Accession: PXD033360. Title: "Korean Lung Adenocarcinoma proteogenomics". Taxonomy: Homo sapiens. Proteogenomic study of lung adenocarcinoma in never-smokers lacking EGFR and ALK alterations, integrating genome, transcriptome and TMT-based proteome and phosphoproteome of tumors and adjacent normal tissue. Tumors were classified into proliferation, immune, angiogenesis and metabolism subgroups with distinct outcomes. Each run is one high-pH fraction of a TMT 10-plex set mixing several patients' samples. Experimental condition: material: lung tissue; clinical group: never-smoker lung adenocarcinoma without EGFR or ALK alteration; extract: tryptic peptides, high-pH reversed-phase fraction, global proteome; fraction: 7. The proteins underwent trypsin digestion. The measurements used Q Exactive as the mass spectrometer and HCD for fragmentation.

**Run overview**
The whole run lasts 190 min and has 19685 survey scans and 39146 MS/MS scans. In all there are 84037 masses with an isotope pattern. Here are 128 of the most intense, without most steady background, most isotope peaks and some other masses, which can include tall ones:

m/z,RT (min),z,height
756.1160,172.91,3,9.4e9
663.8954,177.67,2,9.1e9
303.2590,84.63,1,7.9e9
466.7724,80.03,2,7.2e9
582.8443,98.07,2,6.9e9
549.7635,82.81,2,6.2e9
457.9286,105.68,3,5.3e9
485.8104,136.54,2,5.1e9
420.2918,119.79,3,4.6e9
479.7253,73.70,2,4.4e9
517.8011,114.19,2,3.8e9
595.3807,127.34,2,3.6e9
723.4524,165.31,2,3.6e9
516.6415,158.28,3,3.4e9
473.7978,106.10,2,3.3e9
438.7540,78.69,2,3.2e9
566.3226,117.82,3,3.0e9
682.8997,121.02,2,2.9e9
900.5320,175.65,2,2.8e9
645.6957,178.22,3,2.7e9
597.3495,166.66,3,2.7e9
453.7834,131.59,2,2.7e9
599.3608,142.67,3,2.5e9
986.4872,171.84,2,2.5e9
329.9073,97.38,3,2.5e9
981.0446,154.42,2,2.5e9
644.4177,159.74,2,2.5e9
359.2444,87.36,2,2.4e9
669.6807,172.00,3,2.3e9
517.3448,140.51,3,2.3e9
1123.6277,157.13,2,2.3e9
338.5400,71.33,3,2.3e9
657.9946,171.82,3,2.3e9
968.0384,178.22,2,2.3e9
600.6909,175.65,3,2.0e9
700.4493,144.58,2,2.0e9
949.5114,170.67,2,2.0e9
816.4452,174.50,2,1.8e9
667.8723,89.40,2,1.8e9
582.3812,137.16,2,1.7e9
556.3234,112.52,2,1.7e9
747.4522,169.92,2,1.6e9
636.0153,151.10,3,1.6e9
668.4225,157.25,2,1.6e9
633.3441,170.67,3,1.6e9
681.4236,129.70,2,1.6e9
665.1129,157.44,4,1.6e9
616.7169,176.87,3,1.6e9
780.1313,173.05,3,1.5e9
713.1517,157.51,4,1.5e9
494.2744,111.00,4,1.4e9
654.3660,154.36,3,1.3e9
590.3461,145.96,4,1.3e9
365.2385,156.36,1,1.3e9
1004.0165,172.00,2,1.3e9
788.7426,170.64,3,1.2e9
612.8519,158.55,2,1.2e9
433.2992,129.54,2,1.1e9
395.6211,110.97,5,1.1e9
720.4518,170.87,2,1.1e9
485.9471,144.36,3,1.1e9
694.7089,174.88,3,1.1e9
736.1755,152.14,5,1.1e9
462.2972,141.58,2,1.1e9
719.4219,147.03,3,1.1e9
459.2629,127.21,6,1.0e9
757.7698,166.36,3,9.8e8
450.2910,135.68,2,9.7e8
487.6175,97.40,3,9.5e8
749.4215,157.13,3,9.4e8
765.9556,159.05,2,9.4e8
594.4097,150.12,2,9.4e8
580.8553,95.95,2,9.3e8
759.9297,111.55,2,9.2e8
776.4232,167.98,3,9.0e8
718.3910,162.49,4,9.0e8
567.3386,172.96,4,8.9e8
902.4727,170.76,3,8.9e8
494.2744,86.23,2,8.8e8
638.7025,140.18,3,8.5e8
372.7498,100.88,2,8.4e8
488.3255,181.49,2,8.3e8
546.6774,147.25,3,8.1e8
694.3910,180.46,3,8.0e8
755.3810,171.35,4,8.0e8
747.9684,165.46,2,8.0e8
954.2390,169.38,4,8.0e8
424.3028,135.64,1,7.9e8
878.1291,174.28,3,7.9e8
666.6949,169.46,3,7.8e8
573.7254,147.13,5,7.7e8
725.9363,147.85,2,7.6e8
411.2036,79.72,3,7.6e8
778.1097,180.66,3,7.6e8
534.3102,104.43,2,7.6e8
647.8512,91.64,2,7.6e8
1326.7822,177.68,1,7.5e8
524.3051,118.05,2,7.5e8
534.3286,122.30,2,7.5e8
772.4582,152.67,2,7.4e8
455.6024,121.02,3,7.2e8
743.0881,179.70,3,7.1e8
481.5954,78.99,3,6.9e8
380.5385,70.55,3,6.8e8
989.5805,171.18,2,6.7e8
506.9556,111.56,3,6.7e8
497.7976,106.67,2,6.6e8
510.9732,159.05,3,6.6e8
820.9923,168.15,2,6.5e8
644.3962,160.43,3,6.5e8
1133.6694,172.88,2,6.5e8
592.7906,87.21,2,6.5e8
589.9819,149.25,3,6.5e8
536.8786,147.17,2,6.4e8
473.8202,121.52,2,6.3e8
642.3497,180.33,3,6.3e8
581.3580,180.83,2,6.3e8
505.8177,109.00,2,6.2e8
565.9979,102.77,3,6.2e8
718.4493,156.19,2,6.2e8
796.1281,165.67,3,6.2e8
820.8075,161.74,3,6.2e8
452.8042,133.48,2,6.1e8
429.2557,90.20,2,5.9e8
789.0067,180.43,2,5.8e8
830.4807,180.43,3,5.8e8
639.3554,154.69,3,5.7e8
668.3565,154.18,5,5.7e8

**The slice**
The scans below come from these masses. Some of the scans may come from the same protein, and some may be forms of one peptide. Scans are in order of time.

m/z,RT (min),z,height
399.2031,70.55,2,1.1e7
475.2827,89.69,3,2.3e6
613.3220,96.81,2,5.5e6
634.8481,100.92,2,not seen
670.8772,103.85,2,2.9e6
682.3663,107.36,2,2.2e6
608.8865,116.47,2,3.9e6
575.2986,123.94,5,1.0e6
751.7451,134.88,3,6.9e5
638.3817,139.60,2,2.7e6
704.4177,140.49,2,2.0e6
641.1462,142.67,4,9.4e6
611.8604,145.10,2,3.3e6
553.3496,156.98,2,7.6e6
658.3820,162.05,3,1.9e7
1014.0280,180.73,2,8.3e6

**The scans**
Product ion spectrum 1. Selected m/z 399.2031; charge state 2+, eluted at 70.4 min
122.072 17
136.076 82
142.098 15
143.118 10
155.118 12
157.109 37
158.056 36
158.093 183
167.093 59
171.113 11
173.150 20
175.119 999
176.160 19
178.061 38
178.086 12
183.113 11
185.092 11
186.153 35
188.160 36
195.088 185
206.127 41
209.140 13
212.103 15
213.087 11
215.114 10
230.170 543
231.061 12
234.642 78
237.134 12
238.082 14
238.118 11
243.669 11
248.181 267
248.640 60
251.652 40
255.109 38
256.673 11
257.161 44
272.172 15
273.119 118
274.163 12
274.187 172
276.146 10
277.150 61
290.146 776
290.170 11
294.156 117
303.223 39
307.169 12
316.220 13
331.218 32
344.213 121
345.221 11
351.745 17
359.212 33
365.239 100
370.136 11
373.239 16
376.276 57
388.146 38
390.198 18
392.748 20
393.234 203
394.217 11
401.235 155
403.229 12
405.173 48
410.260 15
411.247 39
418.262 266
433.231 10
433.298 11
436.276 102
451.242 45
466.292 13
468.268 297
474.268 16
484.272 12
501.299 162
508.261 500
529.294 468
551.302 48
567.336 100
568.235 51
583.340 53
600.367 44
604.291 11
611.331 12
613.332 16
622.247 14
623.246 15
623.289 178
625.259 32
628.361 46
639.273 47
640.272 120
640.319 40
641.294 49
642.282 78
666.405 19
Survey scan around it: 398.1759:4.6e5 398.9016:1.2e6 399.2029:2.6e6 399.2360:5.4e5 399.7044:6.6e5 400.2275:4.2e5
Peak identities: none
Peptide: not identified

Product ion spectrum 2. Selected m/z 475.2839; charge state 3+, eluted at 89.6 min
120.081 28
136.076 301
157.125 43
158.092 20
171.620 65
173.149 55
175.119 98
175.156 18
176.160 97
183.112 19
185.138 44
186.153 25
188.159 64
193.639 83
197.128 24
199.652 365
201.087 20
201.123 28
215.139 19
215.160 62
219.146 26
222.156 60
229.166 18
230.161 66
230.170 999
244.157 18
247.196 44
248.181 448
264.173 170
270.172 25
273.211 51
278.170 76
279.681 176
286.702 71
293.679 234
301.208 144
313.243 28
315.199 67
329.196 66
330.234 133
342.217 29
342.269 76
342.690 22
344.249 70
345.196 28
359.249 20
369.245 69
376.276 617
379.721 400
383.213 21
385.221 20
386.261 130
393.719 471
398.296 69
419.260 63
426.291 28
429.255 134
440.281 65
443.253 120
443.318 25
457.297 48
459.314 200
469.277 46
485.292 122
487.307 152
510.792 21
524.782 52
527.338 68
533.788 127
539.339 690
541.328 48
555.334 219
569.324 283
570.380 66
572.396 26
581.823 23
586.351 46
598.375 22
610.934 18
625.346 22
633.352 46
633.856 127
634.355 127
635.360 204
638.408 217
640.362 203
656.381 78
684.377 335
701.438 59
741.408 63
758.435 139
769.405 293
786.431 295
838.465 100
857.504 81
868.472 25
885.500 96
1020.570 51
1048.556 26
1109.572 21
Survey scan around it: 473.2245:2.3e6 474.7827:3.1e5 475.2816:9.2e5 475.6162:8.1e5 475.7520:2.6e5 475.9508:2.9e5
Peak identities:
y(1) +K[TMT6plex]	376.28
y(2) +Y	539.34
y(2)^2	270.17
y(3) +V	638.41
b(1)^2 +[TMT6plex]-R	193.64
b(3) +AE	586.35
b(3)^2	293.68
b(4)^2 +A	329.20
b(5) +E	786.43
b(5)^2	393.72
b(6) +V	885.50
b(6)^2	443.25
b(7) +Y	1048.56
b(7)^2	524.78
y(1)-17	359.25
b(2)-17	440.28
b(3)-17	569.32
b(4)-17	640.36
b(5)-17	769.41
b(6)-17	868.47
a(5)	758.44
a(6)	857.50
a(7)	1020.57
precursor-18^3	469.28
imm(Y)	136.08
whole tag	230.17
Peptide: [TMT6plex]-RAEAEVYK[TMT6plex], 98%
Source protein: A-kinase anchor protein 9 (AKAP9, Q99996)

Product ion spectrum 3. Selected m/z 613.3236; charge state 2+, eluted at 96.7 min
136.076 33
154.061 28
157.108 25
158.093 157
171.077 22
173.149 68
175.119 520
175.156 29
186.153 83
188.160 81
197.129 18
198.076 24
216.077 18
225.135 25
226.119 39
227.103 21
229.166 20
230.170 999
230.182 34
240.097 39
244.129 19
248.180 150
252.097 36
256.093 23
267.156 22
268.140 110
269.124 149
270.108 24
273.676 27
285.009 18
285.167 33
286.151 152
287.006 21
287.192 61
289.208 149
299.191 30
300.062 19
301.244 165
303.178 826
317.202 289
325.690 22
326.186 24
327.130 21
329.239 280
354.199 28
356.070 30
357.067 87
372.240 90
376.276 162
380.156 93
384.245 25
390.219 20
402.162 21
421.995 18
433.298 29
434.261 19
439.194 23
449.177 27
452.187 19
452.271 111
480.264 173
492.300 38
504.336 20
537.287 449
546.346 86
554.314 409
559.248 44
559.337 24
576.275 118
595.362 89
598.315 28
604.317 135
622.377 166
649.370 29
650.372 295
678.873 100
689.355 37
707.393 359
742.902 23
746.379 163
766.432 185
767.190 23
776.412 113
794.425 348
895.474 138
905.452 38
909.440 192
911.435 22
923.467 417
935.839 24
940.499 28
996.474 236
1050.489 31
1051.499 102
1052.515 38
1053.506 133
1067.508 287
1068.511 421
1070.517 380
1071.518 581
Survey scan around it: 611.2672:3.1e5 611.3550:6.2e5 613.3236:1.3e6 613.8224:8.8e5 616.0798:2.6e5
Peak identities:
y(1) +R	175.12
y(2) +Q	303.18
y(5) +GSE	576.28
y(6) +L	689.36
y(7) +G	746.38
y(8) +Y	909.44
b(1) +[TMT6plex]-S	317.20
b(2) +Y	480.26
b(3) +G	537.29
b(4) +L	650.37
b(5) +G	707.39
b(6) +S	794.43
b(7) +E	923.47
y(1)-18	157.11
y(1)-17	158.09
y(2)-18	285.17
y(2)-17	286.15
y(5)-17	559.25
b(6)-18	776.41
b(7)-18	905.45
a(1)	289.21
a(2)	452.27
a(4)	622.38
a(6)	766.43
a(7)	895.47
precursor-18^2	604.32
internal GSEQ	402.16
imm(Y)	136.08
whole tag	230.17
Peptide: [TMT6plex]-SYGLGSEQR, 99%
Source protein: Activity-dependent neuroprotector homeobox protein (ADNP, Q9H2P0)

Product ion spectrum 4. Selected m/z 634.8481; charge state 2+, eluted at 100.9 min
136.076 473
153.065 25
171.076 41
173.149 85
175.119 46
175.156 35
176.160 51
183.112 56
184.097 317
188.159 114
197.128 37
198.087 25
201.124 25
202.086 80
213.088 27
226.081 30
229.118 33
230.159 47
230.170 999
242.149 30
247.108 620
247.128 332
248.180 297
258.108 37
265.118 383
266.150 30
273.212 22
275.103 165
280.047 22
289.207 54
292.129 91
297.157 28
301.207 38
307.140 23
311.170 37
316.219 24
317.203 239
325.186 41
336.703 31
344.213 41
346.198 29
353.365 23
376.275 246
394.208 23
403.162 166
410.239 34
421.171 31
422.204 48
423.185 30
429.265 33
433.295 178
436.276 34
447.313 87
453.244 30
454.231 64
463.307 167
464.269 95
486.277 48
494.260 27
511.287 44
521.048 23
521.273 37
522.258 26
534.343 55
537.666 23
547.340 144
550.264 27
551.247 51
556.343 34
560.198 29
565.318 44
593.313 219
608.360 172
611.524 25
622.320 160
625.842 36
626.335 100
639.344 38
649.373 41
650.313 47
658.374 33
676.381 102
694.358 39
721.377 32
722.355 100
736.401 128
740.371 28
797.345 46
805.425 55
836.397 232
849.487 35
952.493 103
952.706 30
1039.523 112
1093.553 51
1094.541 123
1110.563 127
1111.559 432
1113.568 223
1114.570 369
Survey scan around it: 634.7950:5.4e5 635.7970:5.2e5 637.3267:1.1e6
Peak identities:
y(1) +K[TMT6plex]	376.28
y(2) +G	433.30
y(3) +N	547.34
y(4) +E	676.38
y(5) +E	805.43
y(6) +F	952.49
b(1) +[TMT6plex]-S	317.20
b(2) +F	464.27
b(3) +E	593.31
b(4) +E	722.36
b(5) +N	836.40
y(4)-18	658.37
y(5)-18^2	394.21
a(1)	289.21
a(2)	436.28
a(3)	565.32
a(4)	694.36
precursor-18^2	625.84
precursor-17^2	626.34
whole tag	230.17
Peptide: [TMT6plex]-SFEENGK[TMT6plex], 99%
Source protein: A-kinase anchor protein 9 (AKAP9, Q99996)

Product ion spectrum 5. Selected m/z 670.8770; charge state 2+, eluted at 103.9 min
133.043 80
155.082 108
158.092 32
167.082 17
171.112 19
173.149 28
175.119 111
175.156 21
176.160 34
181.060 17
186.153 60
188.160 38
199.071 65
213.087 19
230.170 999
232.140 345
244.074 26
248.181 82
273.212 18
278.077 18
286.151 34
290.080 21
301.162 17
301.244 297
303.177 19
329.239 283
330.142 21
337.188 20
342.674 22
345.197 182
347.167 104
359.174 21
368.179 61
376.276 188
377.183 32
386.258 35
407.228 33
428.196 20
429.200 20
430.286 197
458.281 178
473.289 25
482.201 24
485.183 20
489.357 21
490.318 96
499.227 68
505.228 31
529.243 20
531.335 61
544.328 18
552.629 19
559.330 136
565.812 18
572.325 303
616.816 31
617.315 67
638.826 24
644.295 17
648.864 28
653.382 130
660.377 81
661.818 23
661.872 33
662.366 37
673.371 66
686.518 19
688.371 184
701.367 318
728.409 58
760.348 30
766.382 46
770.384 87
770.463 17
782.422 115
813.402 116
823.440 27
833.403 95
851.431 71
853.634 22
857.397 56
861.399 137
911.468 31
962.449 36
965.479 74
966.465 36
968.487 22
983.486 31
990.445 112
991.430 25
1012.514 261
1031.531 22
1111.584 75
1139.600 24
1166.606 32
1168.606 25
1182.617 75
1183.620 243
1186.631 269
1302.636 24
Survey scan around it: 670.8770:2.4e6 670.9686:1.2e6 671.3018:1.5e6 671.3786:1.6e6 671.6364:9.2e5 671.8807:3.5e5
Peak identities:
y(1) +K[TMT6plex]	376.28
y(2) +N	490.32
y(3) +Y	653.38
y(4) +E	782.42
y(5) +E	911.47
y(6) +T	1012.51
b(1) +[TMT6plex]-V	329.24
b(2) +T	430.29
b(3) +E	559.33
b(4) +E	688.37
b(5) +Y	851.43
b(6) +N	965.48
y(2)-17	473.29
a(1)	301.24
a(3)	531.34
a(4)	660.38
a(5)	823.44
precursor-18^2	661.87
precursor-17^2	662.37
whole tag	230.17
Peptide: [TMT6plex]-VTEEYNK[TMT6plex], 99%
Source protein: A-kinase anchor protein 9 (AKAP9, Q99996)

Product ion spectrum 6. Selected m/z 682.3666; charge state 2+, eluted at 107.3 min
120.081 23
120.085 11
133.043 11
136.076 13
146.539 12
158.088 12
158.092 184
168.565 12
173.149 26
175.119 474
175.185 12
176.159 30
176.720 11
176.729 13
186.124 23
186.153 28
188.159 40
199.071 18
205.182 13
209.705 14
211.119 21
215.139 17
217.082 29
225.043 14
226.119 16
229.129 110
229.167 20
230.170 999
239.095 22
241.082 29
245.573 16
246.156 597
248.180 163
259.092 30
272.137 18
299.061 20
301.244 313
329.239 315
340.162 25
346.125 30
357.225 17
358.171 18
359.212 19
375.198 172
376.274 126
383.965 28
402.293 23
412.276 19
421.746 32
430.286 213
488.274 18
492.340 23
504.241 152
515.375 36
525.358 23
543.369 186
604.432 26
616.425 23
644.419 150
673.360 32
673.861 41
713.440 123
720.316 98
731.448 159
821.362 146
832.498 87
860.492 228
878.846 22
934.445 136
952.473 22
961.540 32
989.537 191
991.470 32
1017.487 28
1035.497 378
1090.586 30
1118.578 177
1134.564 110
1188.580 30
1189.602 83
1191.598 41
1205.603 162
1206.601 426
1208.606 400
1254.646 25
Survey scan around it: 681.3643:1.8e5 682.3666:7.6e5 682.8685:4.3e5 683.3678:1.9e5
Peak identities:
y(1) +R	175.12
y(2) +A	246.16
y(3) +E	375.20
y(4) +E	504.24
y(6) +SE	720.32
y(7) +T	821.36
y(8) +L	934.45
y(9) +T	1035.50
b(1) +[TMT6plex]-V	329.24
b(2) +T	430.29
b(3) +L	543.37
b(4) +T	644.42
b(5) +S	731.45
b(6) +E	860.49
b(7) +E	989.54
b(8) +E	1118.58
y(1)-17	158.09
y(2)-17	229.13
y(3)-17	358.17
y(9)-18	1017.49
b(2)-18	412.28
b(3)-18	525.36
b(5)-18	713.44
a(1)	301.24
a(2)	402.29
a(3)	515.38
a(4)	616.43
a(6)	832.50
a(7)	961.54
a(8)	1090.59
precursor-18^2	673.36
internal SE-18	199.07
internal TL	215.14
internal SE	217.08
internal EE-18	241.08
internal EE	259.09
internal SEE	346.13
whole tag	230.17
precursor-18^2 M+1	673.86
Peptide: [TMT6plex]-VTLTSEEEAR, 99%
Source protein: L-lactate dehydrogenase A chain (LDHA, P00338)

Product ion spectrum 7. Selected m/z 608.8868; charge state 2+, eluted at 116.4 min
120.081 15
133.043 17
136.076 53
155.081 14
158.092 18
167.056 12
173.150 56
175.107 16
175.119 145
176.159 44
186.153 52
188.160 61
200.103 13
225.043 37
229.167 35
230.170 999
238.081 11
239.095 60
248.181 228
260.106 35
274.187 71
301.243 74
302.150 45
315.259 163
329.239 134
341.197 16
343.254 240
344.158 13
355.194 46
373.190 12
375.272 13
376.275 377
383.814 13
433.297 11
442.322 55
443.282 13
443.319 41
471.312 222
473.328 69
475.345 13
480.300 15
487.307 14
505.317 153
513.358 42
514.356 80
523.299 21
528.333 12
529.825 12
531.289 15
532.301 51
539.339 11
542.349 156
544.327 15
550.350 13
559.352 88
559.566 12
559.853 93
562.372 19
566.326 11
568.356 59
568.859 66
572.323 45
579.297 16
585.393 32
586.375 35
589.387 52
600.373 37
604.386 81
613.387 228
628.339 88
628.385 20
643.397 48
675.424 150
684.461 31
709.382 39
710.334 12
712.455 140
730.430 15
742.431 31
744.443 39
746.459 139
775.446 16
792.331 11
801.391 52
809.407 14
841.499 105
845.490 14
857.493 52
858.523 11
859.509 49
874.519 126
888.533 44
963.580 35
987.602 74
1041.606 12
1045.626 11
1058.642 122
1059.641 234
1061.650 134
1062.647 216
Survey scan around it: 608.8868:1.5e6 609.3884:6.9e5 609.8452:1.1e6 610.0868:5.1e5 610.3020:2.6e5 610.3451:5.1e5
Peak identities:
y(1) +K[TMT6plex]	376.28
y(2) +E	505.32
y(3) +V	604.39
y(4) +A	675.42
y(5) +A	746.46
y(6) +Q	874.52
b(1) +[TMT6plex]-L	343.25
b(2) +Q	471.31
b(3) +A	542.35
b(4) +A	613.39
b(5) +V	712.46
b(6) +E	841.50
y(2)-18	487.31
y(3)-18	586.38
y(6)-17	857.49
a(1)	315.26
a(2)	443.32
a(3)	514.36
a(4)	585.39
a(5)	684.46
precursor-17^2	600.37
whole tag	230.17
Peptide: [TMT6plex]-LQAAVEK[TMT6plex], 99%
Source protein: A-kinase anchor protein 9 (AKAP9, Q99996) (or a close relative)

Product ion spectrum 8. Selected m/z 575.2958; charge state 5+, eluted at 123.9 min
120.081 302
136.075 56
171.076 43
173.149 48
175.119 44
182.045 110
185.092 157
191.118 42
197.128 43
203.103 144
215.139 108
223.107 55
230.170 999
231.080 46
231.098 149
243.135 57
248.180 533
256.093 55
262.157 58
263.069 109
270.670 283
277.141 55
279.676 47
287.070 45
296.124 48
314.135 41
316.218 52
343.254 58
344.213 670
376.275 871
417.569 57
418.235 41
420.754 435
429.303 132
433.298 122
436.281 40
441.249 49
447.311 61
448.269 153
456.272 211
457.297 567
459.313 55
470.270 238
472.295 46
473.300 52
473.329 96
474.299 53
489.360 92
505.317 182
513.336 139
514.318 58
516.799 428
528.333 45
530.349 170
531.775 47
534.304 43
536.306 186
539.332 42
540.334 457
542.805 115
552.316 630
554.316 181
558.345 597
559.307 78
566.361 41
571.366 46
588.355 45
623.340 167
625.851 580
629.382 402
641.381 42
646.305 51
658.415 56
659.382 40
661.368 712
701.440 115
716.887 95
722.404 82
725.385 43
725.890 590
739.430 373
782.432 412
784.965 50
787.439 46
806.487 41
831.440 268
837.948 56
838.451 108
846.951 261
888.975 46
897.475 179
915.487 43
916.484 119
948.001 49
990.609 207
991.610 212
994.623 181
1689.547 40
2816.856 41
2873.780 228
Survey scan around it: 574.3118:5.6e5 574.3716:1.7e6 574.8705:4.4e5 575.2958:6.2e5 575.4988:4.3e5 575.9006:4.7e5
Peak identities:
y(1) +K[TMT6plex]	376.28
y(2) +H	513.34
y(4) +PE	739.43
y(5)^2 +R	448.27
y(6)^2 +H	516.80
y(7)^2 +A	552.32
y(8)^2 +F	625.85
y(8)^3	417.57
y(9)^2 +A	661.37
y(9)^3	441.25
y(10)^2 +E	725.89
y(11)^2 +L	782.43
y(12)^2 +E	846.95
y(13)^2 +T	897.48
y(14)^2 +T	948.00
b(1) +[TMT6plex]-N	344.21
b(2) +L	457.30
b(3) +T	558.35
b(4) +A	629.38
b(6) +SD	831.44
y(4)-17	722.40
y(10)-18^2	716.89
y(12)-18^2	837.95
b(3)-18	540.33
a(1)	316.22
a(2)	429.30
a(3)	530.35
internal TT-18	185.09
internal LT-18	197.13
internal TT	203.10
internal LT	215.14
internal TE	231.10
internal EL	243.14
internal DM[Oxidation]	263.07
imm(F)	120.08
whole tag	230.17
y(12)-18^2 M+1	838.45
Peptide: [TMT6plex]-NLTASDM[Oxidation]TTELEAFAHRPEHK[TMT6plex], 90%
Source protein: Caspase-1 (CASP1, P29466)

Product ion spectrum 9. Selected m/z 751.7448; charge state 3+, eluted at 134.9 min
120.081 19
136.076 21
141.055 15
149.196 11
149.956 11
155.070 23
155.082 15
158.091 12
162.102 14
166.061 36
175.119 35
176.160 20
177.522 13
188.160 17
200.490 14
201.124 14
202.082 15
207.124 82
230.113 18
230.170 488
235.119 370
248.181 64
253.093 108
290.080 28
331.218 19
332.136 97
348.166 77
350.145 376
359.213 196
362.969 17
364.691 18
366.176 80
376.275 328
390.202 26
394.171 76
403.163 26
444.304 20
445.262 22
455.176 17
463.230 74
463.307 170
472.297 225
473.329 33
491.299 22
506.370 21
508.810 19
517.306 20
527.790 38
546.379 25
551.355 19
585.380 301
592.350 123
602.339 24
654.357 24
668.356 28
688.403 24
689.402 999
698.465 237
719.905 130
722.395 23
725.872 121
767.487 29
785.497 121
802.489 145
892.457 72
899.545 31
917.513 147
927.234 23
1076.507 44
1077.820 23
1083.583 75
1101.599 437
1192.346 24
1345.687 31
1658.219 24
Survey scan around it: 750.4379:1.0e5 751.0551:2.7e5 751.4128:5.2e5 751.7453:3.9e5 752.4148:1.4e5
Peak identities:
y(1) +K[TMT6plex]	376.28
y(2) +S	463.31
y(3) +E	592.35
y(4) +P	689.40
y(5) +I	802.49
y(6) +D	917.51
y(7)^2 +H	527.79
b(1) +[TMT6plex]-E	359.21
b(2) +I	472.30
b(3) +L	585.38
b(4) +L	698.47
b(5) +S	785.50
b(6) +N	899.55
b(8) +SD	1101.60
b(10)^2 +PH	668.36
b(11)^2 +D	725.87
b(5)-18	767.49
b(8)-18	1083.58
a(1)	331.22
a(2)	444.30
internal LS	201.12
internal SN	202.08
internal PH-28	207.12
internal PH	235.12
internal HD	253.09
internal DPH	350.15
internal HDI	366.18
internal PHDI	463.23
whole tag	230.17
Peptide: [TMT6plex]-EILLSNSDPHDIPESK[TMT6plex] at M+1, 99%
Source protein: A-kinase anchor protein 9 (AKAP9, Q99996)

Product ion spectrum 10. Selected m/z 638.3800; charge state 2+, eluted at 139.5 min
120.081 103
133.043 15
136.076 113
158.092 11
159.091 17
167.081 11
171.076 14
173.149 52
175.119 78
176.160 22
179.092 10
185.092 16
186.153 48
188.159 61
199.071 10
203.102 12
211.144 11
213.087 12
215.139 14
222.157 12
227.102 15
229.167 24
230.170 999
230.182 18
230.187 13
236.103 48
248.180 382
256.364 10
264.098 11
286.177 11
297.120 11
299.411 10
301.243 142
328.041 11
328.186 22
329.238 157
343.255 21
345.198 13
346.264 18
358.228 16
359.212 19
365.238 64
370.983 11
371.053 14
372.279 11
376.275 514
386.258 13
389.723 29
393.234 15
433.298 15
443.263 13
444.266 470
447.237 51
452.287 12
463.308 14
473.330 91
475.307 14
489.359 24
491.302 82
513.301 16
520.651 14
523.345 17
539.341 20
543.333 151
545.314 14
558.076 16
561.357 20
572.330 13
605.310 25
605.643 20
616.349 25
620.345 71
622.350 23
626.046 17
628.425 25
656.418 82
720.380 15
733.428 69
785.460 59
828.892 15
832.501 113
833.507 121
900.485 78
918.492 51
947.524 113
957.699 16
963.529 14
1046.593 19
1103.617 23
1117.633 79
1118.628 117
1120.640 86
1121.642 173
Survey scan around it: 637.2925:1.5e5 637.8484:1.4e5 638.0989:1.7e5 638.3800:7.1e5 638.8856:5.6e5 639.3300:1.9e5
Peak identities:
y(1) +K[TMT6plex]	376.28
y(2) +D	491.30
y(3) +E	620.35
y(4) +L	733.43
y(5) +V	832.50
y(6) +D	947.52
b(1) +[TMT6plex]-V	329.24
b(2) +D	444.27
b(3) +V	543.33
b(4) +L	656.42
b(5) +E	785.46
b(6) +D	900.49
a(1)	301.24
a(4)	628.43
internal DVL	328.19
whole tag	230.17
y(5) M+1	833.51
Peptide: [TMT6plex]-VDVLEDK[TMT6plex], 50%; alternatively [TMT6plex]-VDVIEDK[TMT6plex], 50%
Leucine and isoleucine cannot be told apart here.
Source protein: L-lactate dehydrogenase A chain (LDHA, P00338) (or a close relative)

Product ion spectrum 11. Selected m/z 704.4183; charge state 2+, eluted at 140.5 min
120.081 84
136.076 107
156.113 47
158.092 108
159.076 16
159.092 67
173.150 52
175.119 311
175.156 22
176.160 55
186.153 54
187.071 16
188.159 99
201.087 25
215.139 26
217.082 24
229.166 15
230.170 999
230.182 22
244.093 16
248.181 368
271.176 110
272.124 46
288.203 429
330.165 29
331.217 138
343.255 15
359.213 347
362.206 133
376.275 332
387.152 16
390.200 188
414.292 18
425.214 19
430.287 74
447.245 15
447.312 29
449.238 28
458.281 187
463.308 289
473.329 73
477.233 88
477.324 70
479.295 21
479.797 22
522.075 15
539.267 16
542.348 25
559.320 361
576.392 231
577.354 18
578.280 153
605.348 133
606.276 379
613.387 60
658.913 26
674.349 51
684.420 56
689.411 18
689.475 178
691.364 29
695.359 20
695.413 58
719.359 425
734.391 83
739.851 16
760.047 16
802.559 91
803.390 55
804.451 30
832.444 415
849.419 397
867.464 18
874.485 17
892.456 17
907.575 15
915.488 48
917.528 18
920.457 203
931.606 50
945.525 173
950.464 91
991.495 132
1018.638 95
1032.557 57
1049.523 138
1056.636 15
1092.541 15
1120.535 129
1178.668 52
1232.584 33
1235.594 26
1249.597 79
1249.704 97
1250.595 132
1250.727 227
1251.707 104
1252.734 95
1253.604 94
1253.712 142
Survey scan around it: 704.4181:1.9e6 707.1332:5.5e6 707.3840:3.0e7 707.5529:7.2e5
Peak identities:
y(1) +K[TMT6plex]	376.28
y(2) +S	463.31
y(3) +L	576.39
y(4) +L	689.48
y(5) +L	802.56
y(6) +E	931.61
y(7) +S	1018.64
b(1) +[TMT6plex]-C[Carbamidomethyl]	390.20
b(2) +S	477.23
b(3) +E	606.28
b(4) +L	719.36
b(5) +L	832.44
b(6) +L	945.53
b(7) +S	1032.56
a(1)	362.21
a(2)	449.24
a(3)	578.28
a(4)	691.36
a(5)	804.45
a(6)	917.53
precursor-18^2	695.41
internal SEL	330.17
whole tag	230.17
Peptide: [TMT6plex]-C[Carbamidomethyl]SELLLSK[TMT6plex], 99%
Source protein: A-kinase anchor protein 9 (AKAP9, Q99996)

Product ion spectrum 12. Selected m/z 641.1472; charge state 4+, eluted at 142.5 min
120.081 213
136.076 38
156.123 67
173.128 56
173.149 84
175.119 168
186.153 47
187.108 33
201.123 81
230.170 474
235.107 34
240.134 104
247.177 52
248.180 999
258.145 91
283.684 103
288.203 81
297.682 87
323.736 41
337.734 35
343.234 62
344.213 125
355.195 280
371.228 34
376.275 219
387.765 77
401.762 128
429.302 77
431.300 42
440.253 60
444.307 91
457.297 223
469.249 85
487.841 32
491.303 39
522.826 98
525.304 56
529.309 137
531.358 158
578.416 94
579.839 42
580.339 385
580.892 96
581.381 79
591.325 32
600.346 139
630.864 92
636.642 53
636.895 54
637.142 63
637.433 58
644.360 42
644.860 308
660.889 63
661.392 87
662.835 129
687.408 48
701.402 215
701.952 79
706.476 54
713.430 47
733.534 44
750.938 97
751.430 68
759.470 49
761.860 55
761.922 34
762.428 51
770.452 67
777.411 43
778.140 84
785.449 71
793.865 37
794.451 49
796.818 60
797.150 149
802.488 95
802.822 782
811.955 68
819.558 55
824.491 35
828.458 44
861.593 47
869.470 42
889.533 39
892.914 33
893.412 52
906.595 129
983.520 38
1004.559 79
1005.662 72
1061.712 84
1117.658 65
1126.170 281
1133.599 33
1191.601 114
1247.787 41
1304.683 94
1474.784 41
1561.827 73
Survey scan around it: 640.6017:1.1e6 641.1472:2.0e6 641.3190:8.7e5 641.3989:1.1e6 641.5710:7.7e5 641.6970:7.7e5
Peak identities:
y(1) +K[TMT6plex]	376.28
y(2) +K[TMT6plex]	733.53
y(3) +Q	861.59
y(3)^2	431.30
y(4)^2 +L	487.84
y(5) +S	1061.71
y(5)^2	531.36
y(6)^2 +V	580.89
y(7)^2 +L	637.43
y(8)^2 +E	701.95
y(9)^2 +D	759.47
b(2)^2 +[TMT6plex]-SK[TMT6plex]	337.73
b(3)^2 +Q	401.76
b(5)^2 +LE	522.83
b(6)^2 +D	580.34
b(7)^2 +E	644.86
b(8)^2 +L	701.40
b(9)^2 +V	750.94
b(10)^2 +S	794.45
b(10)-18^2	785.45
precursor-18^4	636.64
precursor-17^4	636.90
whole tag	230.17
precursor-17^4 M+1	637.14
Peptide: [TMT6plex]-SK[TMT6plex]QLEDELVSLQK[TMT6plex]K[TMT6plex], 99%
Source protein: Tropomyosin alpha-1 chain (TPM1, P09493)

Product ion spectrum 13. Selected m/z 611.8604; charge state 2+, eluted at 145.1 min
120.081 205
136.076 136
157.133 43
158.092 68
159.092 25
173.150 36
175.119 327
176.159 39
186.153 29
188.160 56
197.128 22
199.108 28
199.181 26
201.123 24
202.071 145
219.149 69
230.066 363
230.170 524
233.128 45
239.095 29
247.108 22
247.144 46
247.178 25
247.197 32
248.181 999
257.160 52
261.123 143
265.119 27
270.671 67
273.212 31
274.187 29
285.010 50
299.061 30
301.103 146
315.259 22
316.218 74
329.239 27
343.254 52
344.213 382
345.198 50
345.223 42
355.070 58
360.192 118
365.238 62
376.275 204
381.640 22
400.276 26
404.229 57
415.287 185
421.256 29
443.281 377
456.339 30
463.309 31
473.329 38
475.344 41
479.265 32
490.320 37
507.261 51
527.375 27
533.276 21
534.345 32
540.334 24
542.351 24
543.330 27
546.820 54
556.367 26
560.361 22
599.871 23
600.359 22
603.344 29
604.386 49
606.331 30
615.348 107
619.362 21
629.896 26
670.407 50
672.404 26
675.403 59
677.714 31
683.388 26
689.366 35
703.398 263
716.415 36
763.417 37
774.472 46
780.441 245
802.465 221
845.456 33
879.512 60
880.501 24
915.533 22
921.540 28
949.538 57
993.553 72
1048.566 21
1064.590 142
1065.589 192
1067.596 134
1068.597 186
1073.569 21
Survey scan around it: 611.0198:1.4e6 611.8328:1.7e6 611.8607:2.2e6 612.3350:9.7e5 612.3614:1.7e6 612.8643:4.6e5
Peak identities:
y(1) +R	175.12
y(2) +V	274.19
y(3) +F	421.26
y(5) +YV	683.39
y(6) +P	780.44
y(7) +V	879.51
b(1) +[TMT6plex]-N	344.21
b(2) +V	443.28
b(3) +P	540.33
b(4) +Y	703.40
b(5) +V	802.47
b(6) +F	949.54
y(1)-17	158.09
y(2)-17	257.16
y(3)-17	404.23
y(6)-17	763.42
a(1)	316.22
a(2)	415.29
a(4)	675.40
a(5)	774.47
a(6)	921.54
precursor-17^2	603.34
internal VPY	360.19
internal PYVF	507.26
internal PYVFV	606.33
imm(F)	120.08
imm(Y)	136.08
whole tag	230.17
Peptide: [TMT6plex]-NVPYVFVR, 99%
Source protein: NHP2-like protein 1 (SNU13, P55769)
Likely co-fragmented peptide: [TMT6plex]-VNVQVSFNPENK[TMT6plex] (3+, m/z 611.68): y(1) 376.28, y(2) 490.32, b(3) 542.35, y(3) 619.36, b(4) 670.41, y(4) 716.42

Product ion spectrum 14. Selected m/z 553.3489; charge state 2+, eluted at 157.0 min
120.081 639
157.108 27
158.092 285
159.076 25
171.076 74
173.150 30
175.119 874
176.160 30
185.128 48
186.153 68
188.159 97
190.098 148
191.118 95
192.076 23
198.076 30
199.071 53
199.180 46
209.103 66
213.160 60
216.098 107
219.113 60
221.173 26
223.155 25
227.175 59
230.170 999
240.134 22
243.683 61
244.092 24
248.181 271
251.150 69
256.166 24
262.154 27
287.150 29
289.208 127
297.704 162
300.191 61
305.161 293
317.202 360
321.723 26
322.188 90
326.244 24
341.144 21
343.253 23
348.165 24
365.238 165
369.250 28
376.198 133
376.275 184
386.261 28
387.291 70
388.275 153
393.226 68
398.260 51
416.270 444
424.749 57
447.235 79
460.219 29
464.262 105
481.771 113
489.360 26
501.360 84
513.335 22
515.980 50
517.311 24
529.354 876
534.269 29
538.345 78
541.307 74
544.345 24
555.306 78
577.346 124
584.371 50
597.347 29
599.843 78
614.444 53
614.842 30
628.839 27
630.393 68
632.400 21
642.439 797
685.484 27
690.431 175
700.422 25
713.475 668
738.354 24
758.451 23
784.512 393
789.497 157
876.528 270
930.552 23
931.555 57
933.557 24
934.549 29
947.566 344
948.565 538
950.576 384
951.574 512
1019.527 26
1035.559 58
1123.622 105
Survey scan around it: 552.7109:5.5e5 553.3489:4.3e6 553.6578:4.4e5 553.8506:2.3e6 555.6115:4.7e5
Peak identities:
y(1) +R	175.12
y(2) +F	322.19
y(3) +A	393.23
y(4) +A	464.26
y(5) +L	577.35
y(6) +L	690.43
y(7) +V	789.50
b(1) +[TMT6plex]-S	317.20
b(2) +V	416.27
b(3) +L	529.35
b(4) +L	642.44
b(5) +A	713.48
b(6) +A	784.51
y(1)-18	157.11
y(1)-17	158.09
y(2)-17	305.16
y(3)-17	376.20
y(4)-17	447.24
b(2)-18	398.26
a(1)	289.21
a(2)	388.28
a(3)	501.36
a(4)	614.44
a(5)	685.48
precursor-18^2	544.35
internal LA	185.13
internal AF-28	191.12
internal LL-28	199.18
internal VL	213.16
internal AF	219.11
internal LL	227.18
internal LAA	256.17
internal VLL	326.24
internal LLAA	369.25
imm(F)	120.08
whole tag	230.17
Peptide: [TMT6plex]-SVLLAAFR, 99%
Source protein: A-kinase anchor protein 9 (AKAP9, Q99996)

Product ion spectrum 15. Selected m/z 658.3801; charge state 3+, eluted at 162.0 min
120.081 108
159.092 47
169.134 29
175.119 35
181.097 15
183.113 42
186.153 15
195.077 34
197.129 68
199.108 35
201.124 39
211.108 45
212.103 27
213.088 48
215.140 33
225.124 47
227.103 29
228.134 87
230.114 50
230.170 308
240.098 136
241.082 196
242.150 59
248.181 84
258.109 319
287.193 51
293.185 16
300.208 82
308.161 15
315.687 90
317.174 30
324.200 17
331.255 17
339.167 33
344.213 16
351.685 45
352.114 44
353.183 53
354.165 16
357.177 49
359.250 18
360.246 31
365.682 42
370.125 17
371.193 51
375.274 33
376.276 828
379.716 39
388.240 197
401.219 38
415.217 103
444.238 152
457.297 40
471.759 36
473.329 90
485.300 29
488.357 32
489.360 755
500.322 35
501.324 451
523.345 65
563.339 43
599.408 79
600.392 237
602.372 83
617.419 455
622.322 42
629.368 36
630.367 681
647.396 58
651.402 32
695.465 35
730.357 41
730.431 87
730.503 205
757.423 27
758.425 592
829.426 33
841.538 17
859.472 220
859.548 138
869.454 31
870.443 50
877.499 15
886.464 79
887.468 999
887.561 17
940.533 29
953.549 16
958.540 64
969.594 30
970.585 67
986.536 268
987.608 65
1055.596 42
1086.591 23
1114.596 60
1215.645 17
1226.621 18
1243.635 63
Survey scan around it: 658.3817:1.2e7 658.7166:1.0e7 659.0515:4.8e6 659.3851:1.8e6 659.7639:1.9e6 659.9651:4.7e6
Peak identities:
y(1) +K[TMT6plex]	376.28
y(2) +L	489.36
y(3) +Q	617.42
y(4) +L	730.50
y(5) +E	859.55
y(6) +Q	987.61
b(1) +[TMT6plex]-G	287.19
b(2) +T	388.24
b(3) +L	501.32
b(4) +E	630.37
b(5) +Q	758.43
b(6) +E	887.47
b(7) +V	986.54
b(8) +Q	1114.60
b(9) +E	1243.64
y(1)-17	359.25
y(3)-18	599.41
y(3)-17	600.39
y(5)-18	841.54
y(6)-18	969.59
y(6)-17	970.59
y(6)-18^2	485.30
b(6)-18	869.45
b(6)-17	870.44
b(9)-17	1226.62
a(2)	360.25
a(3)	473.33
a(4)	602.37
a(5)	730.43
a(6)	859.47
a(7)	958.54
a(9)	1215.65
internal TL-18	197.13
internal TL	215.14
internal VQ	228.13
internal EQ-28	230.11
internal EQ-18	240.10
internal LQ	242.15
internal EQ	258.11
internal QEV-18	339.17
internal LEQ-18	353.18
internal QEV	357.18
internal LEQ	371.19
whole tag	230.17
Peptide: [TMT6plex]-GTLEQEVQELQLK[TMT6plex], 99%
Source protein: A-kinase anchor protein 9 (AKAP9, Q99996)

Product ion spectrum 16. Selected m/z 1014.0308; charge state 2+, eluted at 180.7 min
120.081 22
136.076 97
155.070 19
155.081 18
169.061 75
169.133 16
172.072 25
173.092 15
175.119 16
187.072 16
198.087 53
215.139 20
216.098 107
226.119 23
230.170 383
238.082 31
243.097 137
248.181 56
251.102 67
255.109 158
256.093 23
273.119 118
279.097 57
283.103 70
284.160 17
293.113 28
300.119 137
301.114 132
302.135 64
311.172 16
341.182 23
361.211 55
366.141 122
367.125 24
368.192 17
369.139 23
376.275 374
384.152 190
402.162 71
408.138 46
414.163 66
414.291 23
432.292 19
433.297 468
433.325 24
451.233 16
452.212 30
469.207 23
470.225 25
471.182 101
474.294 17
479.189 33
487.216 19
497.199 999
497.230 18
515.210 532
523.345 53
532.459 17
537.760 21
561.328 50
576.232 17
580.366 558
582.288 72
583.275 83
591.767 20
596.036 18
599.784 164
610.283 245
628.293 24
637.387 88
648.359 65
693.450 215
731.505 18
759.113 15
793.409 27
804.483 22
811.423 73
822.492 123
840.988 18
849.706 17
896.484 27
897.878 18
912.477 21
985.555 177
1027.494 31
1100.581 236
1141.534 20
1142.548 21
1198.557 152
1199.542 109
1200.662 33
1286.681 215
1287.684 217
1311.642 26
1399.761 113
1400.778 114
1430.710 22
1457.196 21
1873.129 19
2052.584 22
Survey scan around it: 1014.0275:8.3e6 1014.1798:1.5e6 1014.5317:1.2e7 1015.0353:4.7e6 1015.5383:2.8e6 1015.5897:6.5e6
Peak identities:
y(1) +K[TMT6plex]	376.28
y(2) +G	433.30
y(3) +F	580.37
y(4) +I	693.45
y(5) +E	822.49
y(6) +Y	985.56
y(7) +D	1100.58
y(9) +SV	1286.68
y(10) +I	1399.76
b(2) +[Acetyl]-AE	243.10
b(3) +G	300.12
b(4) +N	414.16
b(5) +T	515.21
b(6) +L	628.29
y(5)-18	804.48
b(5)-18	497.20
b(6)-18	610.28
a(5)	487.22
internal EG-18	169.06
internal GN	172.07
internal EG	187.07
internal NT-18	198.09
internal TL	215.14
internal NT	216.10
internal DY-28	251.10
internal GNT-18	255.11
internal GNT	273.12
internal DY	279.10
internal EGN-18	283.10
internal YE	293.11
internal EGN	301.11
internal SVD	302.14
internal EGNT	402.16
internal DYE	408.14
imm(F)	120.08
imm(Y)	136.08
whole tag	230.17
y(9) M+1	1287.68
Peptide: [Acetyl]-AEGNTLISVDYEIFGK[TMT6plex], 99%
Source protein: Acylphosphatase-1 (ACYP1, P07311)

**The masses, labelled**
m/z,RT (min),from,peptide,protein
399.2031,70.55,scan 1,unknown,-
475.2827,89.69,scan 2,[TMT6plex]-RAEAEVYK[TMT6plex],AKAP9
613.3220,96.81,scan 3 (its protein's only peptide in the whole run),[TMT6plex]-SYGLGSEQR,ADNP (rests on one peptide)
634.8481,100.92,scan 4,[TMT6plex]-SFEENGK[TMT6plex],AKAP9
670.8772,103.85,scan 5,[TMT6plex]-VTEEYNK[TMT6plex],AKAP9
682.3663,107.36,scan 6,[TMT6plex]-VTLTSEEEAR,LDHA
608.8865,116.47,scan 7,[TMT6plex]-LQAAVEK[TMT6plex],AKAP9 (or a close relative)
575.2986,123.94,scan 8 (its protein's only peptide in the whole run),[TMT6plex]-NLTASDM[Oxidation]TTELEAFAHRPEHK[TMT6plex],CASP1 (rests on one peptide)
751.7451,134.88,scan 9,[TMT6plex]-EILLSNSDPHDIPESK[TMT6plex] at M+1,AKAP9
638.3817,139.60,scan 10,[TMT6plex]-VDVLEDK[TMT6plex] (I or L uncertain),LDHA (or a close relative)
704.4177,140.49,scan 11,[TMT6plex]-C[Carbamidomethyl]SELLLSK[TMT6plex],AKAP9
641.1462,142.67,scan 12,[TMT6plex]-SK[TMT6plex]QLEDELVSLQK[TMT6plex]K[TMT6plex],TPM1
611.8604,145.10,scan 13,[TMT6plex]-NVPYVFVR,SNU13
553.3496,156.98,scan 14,[TMT6plex]-SVLLAAFR,AKAP9
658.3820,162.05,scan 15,[TMT6plex]-GTLEQEVQELQLK[TMT6plex],AKAP9
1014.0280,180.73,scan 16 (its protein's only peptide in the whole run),[Acetyl]-AEGNTLISVDYEIFGK[TMT6plex],ACYP1 (rests on one peptide)

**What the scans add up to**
- Scans 2, 4, 5, 7, 9, 11, 14 and 15: 8 peptides of A-kinase anchor protein 9 (AKAP9, Q99996). These scans cover residues 739-751, 1263-1269, 1527-1542, 1850-1856, 2125-2132, 2485-2491, 3039-3046 and 3668-3675 of its 3907 residues. 1 of the peptides could also come from a close relative.
- Scans 6 and 10: 2 peptides of L-lactate dehydrogenase A chain (LDHA, P00338). These scans cover residues 51-57 and 306-315 of its 332 residues. 1 of the peptides could also come from a close relative.